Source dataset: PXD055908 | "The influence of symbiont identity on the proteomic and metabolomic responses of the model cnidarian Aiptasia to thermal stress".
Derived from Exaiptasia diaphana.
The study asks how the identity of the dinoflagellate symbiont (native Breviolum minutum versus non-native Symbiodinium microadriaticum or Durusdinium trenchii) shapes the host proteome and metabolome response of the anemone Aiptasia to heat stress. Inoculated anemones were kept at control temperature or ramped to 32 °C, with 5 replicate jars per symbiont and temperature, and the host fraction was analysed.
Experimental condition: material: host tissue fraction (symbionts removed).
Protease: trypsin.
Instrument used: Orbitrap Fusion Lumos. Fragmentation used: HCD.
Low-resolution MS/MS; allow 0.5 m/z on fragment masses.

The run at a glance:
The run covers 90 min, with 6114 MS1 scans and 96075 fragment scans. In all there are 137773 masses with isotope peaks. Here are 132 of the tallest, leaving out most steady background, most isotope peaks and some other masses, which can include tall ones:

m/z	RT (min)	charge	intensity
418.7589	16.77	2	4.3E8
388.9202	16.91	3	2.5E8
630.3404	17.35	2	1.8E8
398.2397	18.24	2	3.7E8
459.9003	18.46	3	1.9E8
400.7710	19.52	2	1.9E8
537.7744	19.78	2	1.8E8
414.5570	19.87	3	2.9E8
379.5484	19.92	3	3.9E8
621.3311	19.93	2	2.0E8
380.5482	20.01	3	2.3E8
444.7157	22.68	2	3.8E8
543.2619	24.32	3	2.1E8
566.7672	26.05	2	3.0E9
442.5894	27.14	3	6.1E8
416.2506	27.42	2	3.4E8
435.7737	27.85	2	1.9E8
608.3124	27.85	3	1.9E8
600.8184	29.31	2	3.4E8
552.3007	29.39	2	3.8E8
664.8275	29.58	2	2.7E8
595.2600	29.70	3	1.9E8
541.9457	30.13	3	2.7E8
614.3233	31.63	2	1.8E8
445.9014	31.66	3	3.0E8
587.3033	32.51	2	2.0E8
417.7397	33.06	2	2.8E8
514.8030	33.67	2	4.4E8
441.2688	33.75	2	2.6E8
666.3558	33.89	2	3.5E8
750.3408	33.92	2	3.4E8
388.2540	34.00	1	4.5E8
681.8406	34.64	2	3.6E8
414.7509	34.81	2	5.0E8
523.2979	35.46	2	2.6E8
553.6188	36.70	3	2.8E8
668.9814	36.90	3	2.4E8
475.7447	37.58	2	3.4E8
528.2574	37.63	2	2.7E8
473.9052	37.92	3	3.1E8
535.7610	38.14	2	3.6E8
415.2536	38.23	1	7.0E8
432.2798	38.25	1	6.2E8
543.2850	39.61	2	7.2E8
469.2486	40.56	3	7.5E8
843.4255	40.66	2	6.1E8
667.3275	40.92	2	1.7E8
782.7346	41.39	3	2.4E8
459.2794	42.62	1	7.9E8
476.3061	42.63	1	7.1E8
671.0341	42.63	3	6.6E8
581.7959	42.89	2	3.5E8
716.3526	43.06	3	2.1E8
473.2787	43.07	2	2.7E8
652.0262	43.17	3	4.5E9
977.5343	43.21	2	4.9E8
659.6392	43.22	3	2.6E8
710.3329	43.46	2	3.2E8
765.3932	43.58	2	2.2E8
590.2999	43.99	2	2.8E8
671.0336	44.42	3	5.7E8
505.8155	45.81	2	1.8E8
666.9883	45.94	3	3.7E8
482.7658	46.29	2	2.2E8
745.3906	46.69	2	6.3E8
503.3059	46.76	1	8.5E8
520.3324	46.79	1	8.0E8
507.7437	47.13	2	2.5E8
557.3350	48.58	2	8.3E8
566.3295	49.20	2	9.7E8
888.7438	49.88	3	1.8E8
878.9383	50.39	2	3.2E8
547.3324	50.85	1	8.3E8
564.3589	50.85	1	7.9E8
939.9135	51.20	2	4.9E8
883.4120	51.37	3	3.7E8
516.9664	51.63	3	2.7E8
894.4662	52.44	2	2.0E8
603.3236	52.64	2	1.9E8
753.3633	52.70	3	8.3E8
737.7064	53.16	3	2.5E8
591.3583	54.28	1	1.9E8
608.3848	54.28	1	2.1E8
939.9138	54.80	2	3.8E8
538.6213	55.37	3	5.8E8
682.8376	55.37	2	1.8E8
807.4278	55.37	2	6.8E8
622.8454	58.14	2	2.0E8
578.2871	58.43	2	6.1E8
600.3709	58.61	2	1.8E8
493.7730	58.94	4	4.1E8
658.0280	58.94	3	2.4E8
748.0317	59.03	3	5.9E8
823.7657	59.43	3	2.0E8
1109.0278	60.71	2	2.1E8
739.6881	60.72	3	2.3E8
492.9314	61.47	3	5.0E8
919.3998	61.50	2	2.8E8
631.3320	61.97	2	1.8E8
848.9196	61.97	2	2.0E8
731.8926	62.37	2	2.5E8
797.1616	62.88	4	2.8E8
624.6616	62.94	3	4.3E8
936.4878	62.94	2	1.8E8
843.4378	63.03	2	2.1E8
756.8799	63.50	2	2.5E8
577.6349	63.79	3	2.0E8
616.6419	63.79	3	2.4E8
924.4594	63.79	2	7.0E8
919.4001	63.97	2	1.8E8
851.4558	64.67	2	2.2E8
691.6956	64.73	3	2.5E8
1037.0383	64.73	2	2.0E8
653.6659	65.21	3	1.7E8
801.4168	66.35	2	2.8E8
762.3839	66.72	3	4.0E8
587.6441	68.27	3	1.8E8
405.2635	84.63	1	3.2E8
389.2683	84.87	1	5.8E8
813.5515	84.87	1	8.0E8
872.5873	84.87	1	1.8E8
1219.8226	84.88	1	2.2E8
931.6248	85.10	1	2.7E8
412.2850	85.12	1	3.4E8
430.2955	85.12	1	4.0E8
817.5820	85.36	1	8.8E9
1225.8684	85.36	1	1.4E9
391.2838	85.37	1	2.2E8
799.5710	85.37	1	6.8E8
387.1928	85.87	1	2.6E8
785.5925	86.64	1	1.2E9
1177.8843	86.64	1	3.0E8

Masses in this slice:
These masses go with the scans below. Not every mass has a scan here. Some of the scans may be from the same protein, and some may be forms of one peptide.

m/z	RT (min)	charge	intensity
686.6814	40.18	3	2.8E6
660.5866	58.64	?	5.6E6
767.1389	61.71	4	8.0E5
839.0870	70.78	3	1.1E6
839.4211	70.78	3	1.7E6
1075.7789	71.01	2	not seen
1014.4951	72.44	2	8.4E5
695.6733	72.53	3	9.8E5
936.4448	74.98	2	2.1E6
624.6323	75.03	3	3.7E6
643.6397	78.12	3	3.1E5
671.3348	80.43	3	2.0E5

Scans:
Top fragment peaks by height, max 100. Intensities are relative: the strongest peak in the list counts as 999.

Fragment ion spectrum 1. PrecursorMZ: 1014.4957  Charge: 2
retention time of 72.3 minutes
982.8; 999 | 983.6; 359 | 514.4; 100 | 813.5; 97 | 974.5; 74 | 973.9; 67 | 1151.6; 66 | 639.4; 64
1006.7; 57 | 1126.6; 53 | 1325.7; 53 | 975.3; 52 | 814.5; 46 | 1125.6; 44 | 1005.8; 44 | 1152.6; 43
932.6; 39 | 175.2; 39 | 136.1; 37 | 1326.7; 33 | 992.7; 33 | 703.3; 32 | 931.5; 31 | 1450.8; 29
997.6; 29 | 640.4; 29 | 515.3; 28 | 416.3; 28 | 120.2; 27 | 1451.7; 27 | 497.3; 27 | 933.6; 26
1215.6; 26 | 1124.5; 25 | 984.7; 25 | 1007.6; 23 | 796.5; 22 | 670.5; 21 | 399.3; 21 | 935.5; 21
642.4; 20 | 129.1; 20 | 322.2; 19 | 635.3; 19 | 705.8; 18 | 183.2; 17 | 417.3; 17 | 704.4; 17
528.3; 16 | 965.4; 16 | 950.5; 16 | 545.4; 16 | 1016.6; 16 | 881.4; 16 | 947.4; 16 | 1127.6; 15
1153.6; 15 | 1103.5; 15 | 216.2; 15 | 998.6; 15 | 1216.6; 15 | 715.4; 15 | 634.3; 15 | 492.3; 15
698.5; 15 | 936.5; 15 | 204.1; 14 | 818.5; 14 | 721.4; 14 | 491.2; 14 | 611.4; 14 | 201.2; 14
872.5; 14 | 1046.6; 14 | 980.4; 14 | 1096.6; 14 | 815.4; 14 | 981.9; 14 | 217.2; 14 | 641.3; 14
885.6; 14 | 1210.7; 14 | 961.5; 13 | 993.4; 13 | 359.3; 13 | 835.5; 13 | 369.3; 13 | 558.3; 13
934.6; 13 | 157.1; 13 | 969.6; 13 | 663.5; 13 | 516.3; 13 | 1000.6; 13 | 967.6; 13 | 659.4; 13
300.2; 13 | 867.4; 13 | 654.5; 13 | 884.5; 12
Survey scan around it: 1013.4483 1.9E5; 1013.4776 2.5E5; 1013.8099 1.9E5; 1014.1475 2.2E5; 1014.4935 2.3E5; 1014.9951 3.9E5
Fragment matches: y1 (175.2); y5 (703.3); y7 (932.6); y10 (1215.6); b3 (399.3); b4 (514.4); b7 (813.5); b9 (997.6); b12 (1325.7); y9-H2O (1126.6); b4-NH3 (497.3); b7-NH3 (796.5); a6 (670.5); precursor-H2O^2 (1005.8); Imm-F (120.2); Imm-Y (136.1); b4 isotope (515.3); y5 isotope (704.4); b7 isotope (814.5); y7 isotope (933.6); b9 isotope (998.6); y10 isotope (1216.6); b12 isotope (1326.7)
ID: RLEDLADAIVNDFAYM(ox)R
Assignment confidence: near certain
Source protein: GOLD domain-containing protein (A0A913WW57)

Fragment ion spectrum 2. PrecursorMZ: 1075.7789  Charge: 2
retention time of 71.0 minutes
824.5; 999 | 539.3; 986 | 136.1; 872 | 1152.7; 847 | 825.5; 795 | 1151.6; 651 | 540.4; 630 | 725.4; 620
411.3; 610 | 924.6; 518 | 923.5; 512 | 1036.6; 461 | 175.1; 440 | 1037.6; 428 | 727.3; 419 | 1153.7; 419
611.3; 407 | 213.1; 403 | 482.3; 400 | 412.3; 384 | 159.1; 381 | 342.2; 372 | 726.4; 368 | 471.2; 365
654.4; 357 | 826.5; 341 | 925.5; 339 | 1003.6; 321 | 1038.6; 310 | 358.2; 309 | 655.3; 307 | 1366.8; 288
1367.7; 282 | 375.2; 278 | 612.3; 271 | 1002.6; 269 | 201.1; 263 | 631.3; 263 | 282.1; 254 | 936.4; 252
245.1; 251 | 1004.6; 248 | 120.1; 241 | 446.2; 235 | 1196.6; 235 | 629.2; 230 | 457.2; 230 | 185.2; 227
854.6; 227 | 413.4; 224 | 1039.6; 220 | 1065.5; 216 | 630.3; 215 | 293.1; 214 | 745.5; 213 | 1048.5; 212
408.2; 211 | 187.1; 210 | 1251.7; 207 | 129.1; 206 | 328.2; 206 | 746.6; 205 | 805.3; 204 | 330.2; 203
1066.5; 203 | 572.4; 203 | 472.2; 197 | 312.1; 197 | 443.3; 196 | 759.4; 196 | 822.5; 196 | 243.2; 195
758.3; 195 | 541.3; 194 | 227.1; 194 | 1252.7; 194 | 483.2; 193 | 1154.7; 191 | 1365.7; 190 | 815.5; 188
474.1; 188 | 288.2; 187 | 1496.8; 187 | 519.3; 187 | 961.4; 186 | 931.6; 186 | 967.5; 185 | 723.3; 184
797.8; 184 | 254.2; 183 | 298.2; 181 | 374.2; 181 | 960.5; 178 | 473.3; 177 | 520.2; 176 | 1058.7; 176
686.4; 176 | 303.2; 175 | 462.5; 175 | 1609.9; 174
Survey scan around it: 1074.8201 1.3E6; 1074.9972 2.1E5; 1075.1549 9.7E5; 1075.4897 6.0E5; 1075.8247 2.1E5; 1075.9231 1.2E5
Fragment matches: no ion series assigned
ID: unassigned

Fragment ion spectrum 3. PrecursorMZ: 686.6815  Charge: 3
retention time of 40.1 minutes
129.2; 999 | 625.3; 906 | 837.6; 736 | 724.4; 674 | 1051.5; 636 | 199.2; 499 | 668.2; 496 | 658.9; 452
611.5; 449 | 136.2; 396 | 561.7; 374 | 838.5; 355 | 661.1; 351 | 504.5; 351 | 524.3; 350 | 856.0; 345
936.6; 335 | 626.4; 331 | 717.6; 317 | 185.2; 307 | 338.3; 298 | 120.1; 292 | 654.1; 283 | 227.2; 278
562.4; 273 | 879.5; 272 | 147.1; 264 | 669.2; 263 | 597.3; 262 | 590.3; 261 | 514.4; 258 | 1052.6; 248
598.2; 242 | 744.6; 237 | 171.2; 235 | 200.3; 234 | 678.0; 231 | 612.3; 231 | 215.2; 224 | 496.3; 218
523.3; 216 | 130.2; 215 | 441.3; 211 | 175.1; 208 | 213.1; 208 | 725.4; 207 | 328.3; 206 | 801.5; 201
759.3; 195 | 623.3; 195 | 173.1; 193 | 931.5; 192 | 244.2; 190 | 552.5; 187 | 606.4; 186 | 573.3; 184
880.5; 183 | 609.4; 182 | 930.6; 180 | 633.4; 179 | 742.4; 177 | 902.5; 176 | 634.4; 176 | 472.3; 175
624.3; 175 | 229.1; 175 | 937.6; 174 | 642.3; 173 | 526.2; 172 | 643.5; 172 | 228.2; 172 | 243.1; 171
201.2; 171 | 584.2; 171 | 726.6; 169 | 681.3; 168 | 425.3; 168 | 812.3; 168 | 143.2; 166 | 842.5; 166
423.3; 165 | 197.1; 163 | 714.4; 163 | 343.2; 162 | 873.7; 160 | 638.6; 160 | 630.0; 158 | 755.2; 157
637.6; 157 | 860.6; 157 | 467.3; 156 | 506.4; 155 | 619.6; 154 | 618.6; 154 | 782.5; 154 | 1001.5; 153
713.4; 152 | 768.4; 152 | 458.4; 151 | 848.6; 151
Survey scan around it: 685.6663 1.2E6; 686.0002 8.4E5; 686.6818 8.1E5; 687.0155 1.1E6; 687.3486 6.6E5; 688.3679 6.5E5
Fragment matches: y1 (175.1); y2 (338.3); y3 (467.3); y4 (524.3); y5 (625.3); y6 (724.4); y8 (936.6); y9 (1051.5); y10^2 (590.3); y11^2 (658.9); b4 (514.4); b6 (742.4); b7 (879.5); b8^2 (504.5); b9^2 (561.7); b10^2 (611.5); b11^2 (668.2); b12^2 (717.6); b4-H2O (496.3); a2 (229.1); y7 or y14^2 (837.6); Imm-Y (136.2); y5 isotope (626.4); y6 isotope (725.4); b7 isotope (880.5); y8 isotope (937.6); y9 isotope (1052.6)
ID: C(pyrocam)LKEEVHKDVLVTGEYR
Assignment confidence: toss-up
Source protein: GOLD domain-containing protein (A0A913WW57), if the peptide is right

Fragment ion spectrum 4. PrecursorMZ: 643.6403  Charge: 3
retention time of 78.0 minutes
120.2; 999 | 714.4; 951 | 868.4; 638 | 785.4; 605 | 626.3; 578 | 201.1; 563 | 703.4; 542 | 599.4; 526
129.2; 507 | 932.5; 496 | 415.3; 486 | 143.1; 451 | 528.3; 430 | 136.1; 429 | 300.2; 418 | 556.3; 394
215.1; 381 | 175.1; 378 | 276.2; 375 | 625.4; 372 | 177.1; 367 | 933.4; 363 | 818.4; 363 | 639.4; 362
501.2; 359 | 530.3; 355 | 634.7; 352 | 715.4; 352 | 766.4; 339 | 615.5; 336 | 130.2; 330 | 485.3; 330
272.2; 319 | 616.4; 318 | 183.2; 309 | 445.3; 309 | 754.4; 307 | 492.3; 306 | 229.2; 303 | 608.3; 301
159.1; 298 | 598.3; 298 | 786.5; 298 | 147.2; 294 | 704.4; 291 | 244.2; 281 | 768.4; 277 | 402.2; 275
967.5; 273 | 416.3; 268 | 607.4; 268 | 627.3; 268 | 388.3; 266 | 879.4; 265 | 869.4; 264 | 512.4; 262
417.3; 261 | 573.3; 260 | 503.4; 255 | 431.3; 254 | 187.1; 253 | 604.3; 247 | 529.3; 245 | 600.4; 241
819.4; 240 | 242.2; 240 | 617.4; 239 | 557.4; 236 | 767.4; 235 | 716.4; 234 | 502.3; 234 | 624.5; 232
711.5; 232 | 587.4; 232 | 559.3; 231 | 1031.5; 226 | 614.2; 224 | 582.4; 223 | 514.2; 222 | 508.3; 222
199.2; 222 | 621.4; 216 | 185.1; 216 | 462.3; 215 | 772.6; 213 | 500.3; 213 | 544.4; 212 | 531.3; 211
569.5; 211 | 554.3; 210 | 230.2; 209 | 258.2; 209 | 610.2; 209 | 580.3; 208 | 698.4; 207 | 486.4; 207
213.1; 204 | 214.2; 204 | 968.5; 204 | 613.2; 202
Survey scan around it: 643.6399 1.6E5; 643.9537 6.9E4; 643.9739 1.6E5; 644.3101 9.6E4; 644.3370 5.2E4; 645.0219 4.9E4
Relative to scan 1, the neutral mass is about 99.08 Da lighter. The peaks in common include that scan's y1, y5 and y7. Shifted by that mass: scan 1's b3 to 300.2 (b2 here), b4 to 415.3 (b3 here), b7 to 714.4 (b6 here).
Fragment matches: y1 (175.1); y3 (485.3); y4 (556.3); y5 (703.4); y6 (818.4); y7 (932.5); y8 (1031.5); y10^2 (608.3); b2 (300.2); b3 (415.3); b4 (528.3); b5 (599.4); b6 (714.4); b7 (785.4); a1 (143.1); a2 (272.2); a4 (500.3); Imm-F (120.2); Imm-Y (136.1); b5 isotope (600.4); y5 isotope (704.4); b6 isotope (715.4); b7 isotope (786.5); y6 isotope (819.4); y7 isotope (933.4)
ID: (cam)-LEDLADAIVNDFAYM(ox)R
Assignment confidence: likely
Runners-up: LE(cam)DLADAIVNDFAYM(ox)R (long shot)
Source protein: GOLD domain-containing protein (A0A913WW57)

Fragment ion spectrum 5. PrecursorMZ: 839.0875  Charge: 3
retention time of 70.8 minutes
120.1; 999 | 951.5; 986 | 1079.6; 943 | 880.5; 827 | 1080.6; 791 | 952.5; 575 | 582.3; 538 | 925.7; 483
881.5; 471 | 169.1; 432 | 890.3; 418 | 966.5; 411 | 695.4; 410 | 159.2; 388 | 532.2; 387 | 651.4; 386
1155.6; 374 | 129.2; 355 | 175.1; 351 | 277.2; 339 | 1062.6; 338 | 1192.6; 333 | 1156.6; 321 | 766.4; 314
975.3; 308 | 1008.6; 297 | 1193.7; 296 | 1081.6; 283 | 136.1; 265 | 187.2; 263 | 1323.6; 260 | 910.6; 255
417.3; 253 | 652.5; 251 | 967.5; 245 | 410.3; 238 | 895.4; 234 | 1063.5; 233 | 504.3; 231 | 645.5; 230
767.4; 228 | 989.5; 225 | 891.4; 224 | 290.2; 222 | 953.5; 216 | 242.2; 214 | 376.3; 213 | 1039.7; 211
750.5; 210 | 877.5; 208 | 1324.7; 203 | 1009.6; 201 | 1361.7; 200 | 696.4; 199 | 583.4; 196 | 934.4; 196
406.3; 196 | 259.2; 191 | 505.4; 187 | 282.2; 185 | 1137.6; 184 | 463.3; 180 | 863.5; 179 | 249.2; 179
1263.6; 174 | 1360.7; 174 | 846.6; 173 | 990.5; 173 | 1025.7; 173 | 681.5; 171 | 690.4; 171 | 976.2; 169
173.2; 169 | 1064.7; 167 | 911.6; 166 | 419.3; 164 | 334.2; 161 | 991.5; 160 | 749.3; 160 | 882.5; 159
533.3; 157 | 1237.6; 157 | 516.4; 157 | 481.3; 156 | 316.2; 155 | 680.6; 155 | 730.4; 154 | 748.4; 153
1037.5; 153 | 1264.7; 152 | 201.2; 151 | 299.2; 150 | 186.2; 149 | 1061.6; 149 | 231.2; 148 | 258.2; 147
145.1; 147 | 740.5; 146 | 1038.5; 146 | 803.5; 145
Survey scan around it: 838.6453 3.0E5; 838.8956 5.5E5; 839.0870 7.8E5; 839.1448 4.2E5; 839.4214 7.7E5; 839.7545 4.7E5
Fragment matches: y1 (175.1); y2 (290.2); y3 (419.3); y4 (582.3); y5 (695.4); y6 (766.4); y7 (880.5); y8 (951.5); y9 (1079.6); y10 (1192.6); y11 (1263.6); y12 (1360.7); b2 (259.2); b3 (406.3); b6 (748.4); b7 (895.4); b8 (1008.6); b9 (1155.6); b11 (1323.6); y8-NH3 (934.4); b6-H2O (730.4); b9-H2O (1137.6); a2 (231.2); Imm-F (120.1); Imm-Y (136.1); y4 isotope (583.4); y5 isotope (696.4); y7 isotope (881.5); y8 isotope (952.5); b8 isotope (1009.6); y9 isotope (1080.6); b9 isotope (1156.6); y11 isotope (1264.7); b11 isotope (1324.7)
ID: EEFVKDFIFPAIQANAIYEDR
Assignment confidence: near certain
Source protein: Argininosuccinate synthase (A0A913XN09)

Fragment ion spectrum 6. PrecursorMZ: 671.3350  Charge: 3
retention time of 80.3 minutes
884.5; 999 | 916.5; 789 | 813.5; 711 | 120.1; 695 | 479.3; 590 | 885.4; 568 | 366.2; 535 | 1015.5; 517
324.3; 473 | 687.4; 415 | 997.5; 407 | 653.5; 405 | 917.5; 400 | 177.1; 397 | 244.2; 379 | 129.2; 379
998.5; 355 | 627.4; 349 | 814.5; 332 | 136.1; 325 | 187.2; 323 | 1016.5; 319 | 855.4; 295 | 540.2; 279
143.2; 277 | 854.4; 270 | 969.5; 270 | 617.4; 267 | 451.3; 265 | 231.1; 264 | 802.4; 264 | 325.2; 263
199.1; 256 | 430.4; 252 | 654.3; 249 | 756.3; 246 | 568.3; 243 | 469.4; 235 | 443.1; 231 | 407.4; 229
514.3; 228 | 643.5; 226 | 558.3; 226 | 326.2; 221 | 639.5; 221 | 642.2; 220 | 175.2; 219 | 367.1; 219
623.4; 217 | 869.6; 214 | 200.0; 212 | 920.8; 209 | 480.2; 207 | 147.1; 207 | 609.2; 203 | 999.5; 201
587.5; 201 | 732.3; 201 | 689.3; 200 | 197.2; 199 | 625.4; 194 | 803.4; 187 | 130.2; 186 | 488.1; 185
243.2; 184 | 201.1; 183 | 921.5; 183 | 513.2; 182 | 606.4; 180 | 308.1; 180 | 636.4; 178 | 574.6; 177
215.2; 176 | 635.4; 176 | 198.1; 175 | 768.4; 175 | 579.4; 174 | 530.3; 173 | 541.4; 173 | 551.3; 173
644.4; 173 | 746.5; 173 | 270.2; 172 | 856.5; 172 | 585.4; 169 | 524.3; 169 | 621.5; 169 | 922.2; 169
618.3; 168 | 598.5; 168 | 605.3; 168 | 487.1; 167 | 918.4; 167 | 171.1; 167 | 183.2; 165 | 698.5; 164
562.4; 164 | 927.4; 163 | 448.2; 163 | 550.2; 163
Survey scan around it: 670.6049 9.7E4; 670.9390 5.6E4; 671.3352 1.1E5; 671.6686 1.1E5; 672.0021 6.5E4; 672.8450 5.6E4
Relative to scan 1, this peptide measures about 15.99 Da lighter. Recurring here: scan 1's b4, b7, b9 and y1. Shifted by that mass: scan 1's y5 to 687.4, y7 to 916.5.
Fragment matches: y1 (175.2); y4 (540.2); y5 (687.4); y6 (802.4); y7 (916.5); y8 (1015.5); b2 (270.2); b4 (514.3); b5 (627.4); b6 (698.5); b7 (813.5); b7^2 (407.4); b8 (884.5); b9 (997.5); y3-H2O (451.3); a1 (129.2); Imm-F (120.1); Imm-Y (136.1); b7 isotope (814.5); b8 isotope (885.4); y7 isotope (917.5); y8 isotope (1016.5)
ID: RLEDLADAIVNDFAYMR
Assignment confidence: near certain
Source protein: GOLD domain-containing protein (A0A913WW57)

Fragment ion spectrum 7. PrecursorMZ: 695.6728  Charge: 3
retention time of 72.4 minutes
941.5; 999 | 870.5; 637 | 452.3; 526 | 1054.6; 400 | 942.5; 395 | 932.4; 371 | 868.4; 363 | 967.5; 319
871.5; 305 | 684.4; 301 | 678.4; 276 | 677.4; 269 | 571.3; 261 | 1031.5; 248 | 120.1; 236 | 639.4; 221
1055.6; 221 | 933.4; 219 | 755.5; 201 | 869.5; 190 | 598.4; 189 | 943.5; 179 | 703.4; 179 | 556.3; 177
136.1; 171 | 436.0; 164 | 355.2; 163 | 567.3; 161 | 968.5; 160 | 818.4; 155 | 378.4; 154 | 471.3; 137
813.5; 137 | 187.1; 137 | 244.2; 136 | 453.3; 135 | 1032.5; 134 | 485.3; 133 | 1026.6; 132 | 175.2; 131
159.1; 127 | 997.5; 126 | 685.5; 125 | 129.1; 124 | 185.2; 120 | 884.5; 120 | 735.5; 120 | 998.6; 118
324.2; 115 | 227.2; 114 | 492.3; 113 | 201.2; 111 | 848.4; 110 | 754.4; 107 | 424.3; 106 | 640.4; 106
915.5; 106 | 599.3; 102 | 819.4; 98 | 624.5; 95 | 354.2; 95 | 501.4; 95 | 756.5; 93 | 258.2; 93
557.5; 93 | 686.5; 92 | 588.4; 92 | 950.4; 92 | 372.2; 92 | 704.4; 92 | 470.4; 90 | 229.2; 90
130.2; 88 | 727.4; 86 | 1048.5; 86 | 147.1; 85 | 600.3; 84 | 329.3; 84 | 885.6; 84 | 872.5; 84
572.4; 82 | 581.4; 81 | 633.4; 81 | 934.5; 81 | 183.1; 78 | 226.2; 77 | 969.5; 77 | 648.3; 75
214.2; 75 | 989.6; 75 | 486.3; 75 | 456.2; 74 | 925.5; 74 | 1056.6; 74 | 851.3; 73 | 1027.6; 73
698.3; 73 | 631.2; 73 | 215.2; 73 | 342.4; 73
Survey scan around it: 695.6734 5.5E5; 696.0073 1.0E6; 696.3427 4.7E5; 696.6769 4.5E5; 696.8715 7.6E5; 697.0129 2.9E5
Against scan 1, this peptide measures about 57.02 Da heavier. The peaks in common include that scan's y1, y5 and y7. Moved by the same mass: scan 1's b3 to 456.2, b4 to 571.3, b7 to 870.5, b9 to 1054.6.
Fragment matches: y1 (175.2); y3 (485.3); y4 (556.3); y5 (703.4); y6 (818.4); y7 (932.4); y8 (1031.5); b1 (214.2); b3 (456.2); b4 (571.3); b5 (684.4); b6 (755.5); b6^2 (378.4); b7 (870.5); b7^2 (436.0); b8 (941.5); b8^2 (471.3); b9 (1054.6); a6 (727.4); Imm-F (120.1); Imm-Y (136.1); b4 isotope (572.4); b5 isotope (685.5); y5 isotope (704.4); b6 isotope (756.5); y6 isotope (819.4); b7 isotope (871.5); y7 isotope (933.4); b8 isotope (942.5); y8 isotope (1032.5); b9 isotope (1055.6)
ID: (cam)-RLEDLADAIVNDFAYM(ox)R
Assignment confidence: likely
Source protein: GOLD domain-containing protein (A0A913WW57), if the peptide is right

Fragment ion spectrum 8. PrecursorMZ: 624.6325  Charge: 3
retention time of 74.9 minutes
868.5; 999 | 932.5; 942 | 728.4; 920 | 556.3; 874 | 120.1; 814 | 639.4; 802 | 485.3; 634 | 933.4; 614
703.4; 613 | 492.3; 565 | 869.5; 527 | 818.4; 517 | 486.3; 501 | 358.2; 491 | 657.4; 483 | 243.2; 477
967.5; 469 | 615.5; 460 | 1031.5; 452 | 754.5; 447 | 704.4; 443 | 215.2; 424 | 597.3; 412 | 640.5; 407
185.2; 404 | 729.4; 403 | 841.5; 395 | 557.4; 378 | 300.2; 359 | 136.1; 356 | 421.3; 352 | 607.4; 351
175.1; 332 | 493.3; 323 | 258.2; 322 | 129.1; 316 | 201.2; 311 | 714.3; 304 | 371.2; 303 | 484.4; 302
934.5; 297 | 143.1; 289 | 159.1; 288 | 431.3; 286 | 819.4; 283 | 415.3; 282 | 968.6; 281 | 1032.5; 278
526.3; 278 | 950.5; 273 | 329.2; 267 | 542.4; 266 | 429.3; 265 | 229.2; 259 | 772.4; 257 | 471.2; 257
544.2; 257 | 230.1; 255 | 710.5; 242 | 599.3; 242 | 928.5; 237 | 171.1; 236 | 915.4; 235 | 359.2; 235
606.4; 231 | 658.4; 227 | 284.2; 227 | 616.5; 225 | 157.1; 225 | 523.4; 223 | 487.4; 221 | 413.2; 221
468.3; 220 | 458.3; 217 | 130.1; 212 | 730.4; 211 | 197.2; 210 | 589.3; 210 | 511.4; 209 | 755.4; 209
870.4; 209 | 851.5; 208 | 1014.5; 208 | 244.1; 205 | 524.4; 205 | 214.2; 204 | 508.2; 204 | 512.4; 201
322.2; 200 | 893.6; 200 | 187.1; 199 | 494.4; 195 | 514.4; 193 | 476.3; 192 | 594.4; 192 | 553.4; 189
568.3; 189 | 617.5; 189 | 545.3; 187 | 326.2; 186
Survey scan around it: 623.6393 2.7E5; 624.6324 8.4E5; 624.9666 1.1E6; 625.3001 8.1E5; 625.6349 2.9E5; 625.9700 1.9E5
Compared with scan 1, this peptide measures about 156.10 Da lighter. The peaks in common include that scan's y1, y5 and y7. Moved by the same mass: scan 1's b3 to 243.2 (b2 here), b4 to 358.2 (b3 here), b7 to 657.4 (b6 here), b9 to 841.5 (b8 here).
Fragment matches: y1 (175.1); y2 (322.2); y3 (485.3); y4 (556.3); y5 (703.4); y6 (818.4); y7 (932.5); y8 (1031.5); b2 (243.2); b3 (358.2); b5 (542.4); b6 (657.4); b7 (728.4); b8 (841.5); b8^2 (421.3); y7-NH3 (915.4); b6-H2O (639.4); a2 (215.2); a5 (514.4); Imm-F (120.1); Imm-Y (136.1); y4 isotope (557.4); b6-H2O isotope (640.5); b6 isotope (658.4); b7 isotope (729.4); y6 isotope (819.4); y7 isotope (933.4); y8 isotope (1032.5)
ID: LEDLADAIVNDFAYM(ox)R
Assignment confidence: near certain
Source protein: GOLD domain-containing protein (A0A913WW57)

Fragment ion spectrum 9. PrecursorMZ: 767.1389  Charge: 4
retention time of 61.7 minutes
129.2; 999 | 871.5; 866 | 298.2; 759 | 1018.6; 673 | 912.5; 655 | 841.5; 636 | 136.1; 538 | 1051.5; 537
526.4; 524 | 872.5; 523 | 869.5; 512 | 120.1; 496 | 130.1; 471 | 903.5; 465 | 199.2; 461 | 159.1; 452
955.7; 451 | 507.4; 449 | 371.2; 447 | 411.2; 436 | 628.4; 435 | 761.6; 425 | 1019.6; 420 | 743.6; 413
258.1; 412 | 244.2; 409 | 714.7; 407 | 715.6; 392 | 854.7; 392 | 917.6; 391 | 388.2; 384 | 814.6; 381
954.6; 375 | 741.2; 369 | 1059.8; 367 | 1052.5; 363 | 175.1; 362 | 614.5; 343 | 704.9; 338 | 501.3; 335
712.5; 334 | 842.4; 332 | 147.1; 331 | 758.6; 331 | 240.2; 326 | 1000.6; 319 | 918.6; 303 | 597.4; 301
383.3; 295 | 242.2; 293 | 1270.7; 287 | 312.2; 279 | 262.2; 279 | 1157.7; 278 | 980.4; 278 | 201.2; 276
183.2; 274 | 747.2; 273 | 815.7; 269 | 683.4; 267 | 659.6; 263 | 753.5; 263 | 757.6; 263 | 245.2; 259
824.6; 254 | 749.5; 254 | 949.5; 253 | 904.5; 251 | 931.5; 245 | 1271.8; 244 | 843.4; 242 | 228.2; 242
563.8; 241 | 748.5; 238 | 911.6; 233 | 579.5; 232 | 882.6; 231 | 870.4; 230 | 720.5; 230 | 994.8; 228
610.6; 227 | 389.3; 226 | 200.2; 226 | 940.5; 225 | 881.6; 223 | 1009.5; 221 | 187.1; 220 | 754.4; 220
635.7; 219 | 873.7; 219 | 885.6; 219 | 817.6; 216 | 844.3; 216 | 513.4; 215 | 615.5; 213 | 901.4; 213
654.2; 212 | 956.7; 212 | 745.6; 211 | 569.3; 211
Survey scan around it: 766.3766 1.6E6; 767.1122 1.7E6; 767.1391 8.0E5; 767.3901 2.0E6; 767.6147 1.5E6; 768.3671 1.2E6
Fragment matches: no ion series assigned
ID: unassigned

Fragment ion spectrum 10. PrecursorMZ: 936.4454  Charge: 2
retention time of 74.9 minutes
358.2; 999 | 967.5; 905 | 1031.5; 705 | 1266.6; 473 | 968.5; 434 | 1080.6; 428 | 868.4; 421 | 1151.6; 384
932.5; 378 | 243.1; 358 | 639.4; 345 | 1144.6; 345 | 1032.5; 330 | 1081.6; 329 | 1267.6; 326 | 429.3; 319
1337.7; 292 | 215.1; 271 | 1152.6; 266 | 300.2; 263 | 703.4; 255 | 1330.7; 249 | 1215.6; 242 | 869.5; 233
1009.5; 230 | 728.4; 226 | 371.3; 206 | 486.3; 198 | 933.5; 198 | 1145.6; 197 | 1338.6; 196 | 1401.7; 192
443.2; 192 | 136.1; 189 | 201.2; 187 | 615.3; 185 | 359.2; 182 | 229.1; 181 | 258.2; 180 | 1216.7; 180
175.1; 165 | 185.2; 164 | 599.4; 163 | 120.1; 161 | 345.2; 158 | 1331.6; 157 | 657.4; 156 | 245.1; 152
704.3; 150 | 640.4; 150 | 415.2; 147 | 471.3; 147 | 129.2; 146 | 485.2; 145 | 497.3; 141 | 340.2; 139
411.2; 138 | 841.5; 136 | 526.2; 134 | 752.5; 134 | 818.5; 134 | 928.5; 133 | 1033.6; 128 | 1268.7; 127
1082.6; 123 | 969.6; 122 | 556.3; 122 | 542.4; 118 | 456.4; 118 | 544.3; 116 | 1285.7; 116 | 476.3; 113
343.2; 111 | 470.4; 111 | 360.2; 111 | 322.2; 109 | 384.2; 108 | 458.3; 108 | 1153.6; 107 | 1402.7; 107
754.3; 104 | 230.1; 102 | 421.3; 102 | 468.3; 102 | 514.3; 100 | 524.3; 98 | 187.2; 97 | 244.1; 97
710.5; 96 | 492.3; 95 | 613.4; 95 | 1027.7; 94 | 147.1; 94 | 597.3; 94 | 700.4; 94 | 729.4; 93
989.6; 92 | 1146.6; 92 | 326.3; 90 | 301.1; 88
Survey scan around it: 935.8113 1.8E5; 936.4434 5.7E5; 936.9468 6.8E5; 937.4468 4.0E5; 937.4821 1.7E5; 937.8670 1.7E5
Same neutral mass as scan 8, in a different charge state and at about the same time. Recurring here: that scan's y1, y2, y3, y4, y5, y6, y7 and y8.
Fragment matches: y1 (175.1); y2 (322.2); y3 (485.2); y4 (556.3); y5 (703.4); y6 (818.5); y7 (932.5); y8 (1031.5); y9 (1144.6); y10 (1215.6); y11 (1330.7); y12 (1401.7); b2 (243.1); b3 (358.2); b4 (471.3); b5 (542.4); b6 (657.4); b7 (728.4); b8 (841.5); b3-H2O (340.2); b5-H2O (524.3); b6-H2O (639.4); b7-H2O (710.5); b11-H2O (1151.6); a2 (215.1); a4 (443.2); a5 (514.3); a7 (700.4); Imm-F (120.1); Imm-Y (136.1); b3 isotope (359.2); b6-H2O isotope (640.4); y5 isotope (704.3); b7 isotope (729.4); y7 isotope (933.5); y8 isotope (1032.5); y9 isotope (1145.6); y10 isotope (1216.7); y11 isotope (1331.6); y12 isotope (1402.7)
ID: LEDLADAIVNDFAYM(ox)R
Assignment confidence: near certain
Source protein: GOLD domain-containing protein (A0A913WW57)

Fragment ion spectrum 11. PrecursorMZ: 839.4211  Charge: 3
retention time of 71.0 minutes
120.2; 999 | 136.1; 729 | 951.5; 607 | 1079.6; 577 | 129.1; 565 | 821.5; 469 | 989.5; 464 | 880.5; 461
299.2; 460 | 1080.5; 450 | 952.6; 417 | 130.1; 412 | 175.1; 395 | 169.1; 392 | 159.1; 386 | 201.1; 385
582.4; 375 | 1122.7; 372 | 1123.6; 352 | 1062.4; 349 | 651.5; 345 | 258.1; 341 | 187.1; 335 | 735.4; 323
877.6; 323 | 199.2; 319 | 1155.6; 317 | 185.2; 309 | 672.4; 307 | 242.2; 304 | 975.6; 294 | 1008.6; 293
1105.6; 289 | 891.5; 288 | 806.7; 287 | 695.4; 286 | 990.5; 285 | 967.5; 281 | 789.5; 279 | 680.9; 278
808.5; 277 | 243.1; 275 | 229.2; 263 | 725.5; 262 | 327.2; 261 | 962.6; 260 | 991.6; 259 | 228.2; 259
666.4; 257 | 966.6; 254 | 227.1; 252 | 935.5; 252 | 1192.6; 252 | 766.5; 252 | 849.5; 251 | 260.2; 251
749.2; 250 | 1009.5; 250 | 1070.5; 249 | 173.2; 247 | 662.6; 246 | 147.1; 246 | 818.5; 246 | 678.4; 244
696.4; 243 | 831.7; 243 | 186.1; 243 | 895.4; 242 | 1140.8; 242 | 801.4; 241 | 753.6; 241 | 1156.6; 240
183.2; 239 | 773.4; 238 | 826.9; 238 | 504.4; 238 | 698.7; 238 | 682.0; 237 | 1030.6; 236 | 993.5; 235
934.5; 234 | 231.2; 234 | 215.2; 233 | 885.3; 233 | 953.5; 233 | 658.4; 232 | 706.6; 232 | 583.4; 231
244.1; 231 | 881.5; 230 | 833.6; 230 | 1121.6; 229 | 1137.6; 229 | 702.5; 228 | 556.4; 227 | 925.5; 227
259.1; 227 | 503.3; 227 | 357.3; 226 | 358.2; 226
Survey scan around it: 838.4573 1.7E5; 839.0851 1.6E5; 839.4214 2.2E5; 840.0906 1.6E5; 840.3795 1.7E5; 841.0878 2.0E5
Fragment matches: y1 (175.1); y4 (582.4); y5 (695.4); y6 (766.5); y7 (880.5); y8 (951.5); y9 (1079.6); y10 (1192.6); y12^2 (680.9); b7 (895.4); b8 (1008.6); b9 (1155.6); b11^2 (662.6); b14^2 (818.5); b17^2 (967.5); b9-H2O (1137.6); a2 (231.2); Imm-F (120.2); Imm-Y (136.1); y7 isotope (881.5); y8 isotope (952.6); y9 isotope (1080.5); b9 isotope (1156.6)
ID: EEFVKDFIFPAIQANAIYEDR selected as M+1
Assignment confidence: near certain
Source protein: Argininosuccinate synthase (A0A913XN09)

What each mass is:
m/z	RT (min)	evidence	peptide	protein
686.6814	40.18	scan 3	C(pyrocam)LKEEVHKDVLVTGEYR (uncertain)	GOLD domain-containing protein (A0A913WW57), if the peptide is right
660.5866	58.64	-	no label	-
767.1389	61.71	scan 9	no label	-
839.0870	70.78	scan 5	EEFVKDFIFPAIQANAIYEDR	Argininosuccinate synthase (A0A913XN09)
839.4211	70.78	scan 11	EEFVKDFIFPAIQANAIYEDR selected as M+1	Argininosuccinate synthase (A0A913XN09)
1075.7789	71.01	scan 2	no label	-
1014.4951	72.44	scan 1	RLEDLADAIVNDFAYM(ox)R	GOLD domain-containing protein (A0A913WW57)
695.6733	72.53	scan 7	(cam)-RLEDLADAIVNDFAYM(ox)R (uncertain)	GOLD domain-containing protein (A0A913WW57), if the peptide is right
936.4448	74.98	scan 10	LEDLADAIVNDFAYM(ox)R	GOLD domain-containing protein (A0A913WW57)
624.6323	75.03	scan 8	LEDLADAIVNDFAYM(ox)R	GOLD domain-containing protein (A0A913WW57)
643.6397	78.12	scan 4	(cam)-LEDLADAIVNDFAYM(ox)R (site uncertain)	GOLD domain-containing protein (A0A913WW57)
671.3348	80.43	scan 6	RLEDLADAIVNDFAYMR	GOLD domain-containing protein (A0A913WW57)

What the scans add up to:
- Scans 1, 4, 6, 8 and 10: 2 peptides of GOLD domain-containing protein (A0A913WW57). These scans cover residues 141-157 of its 207 residues. Scans 3 and 7 may belong here too.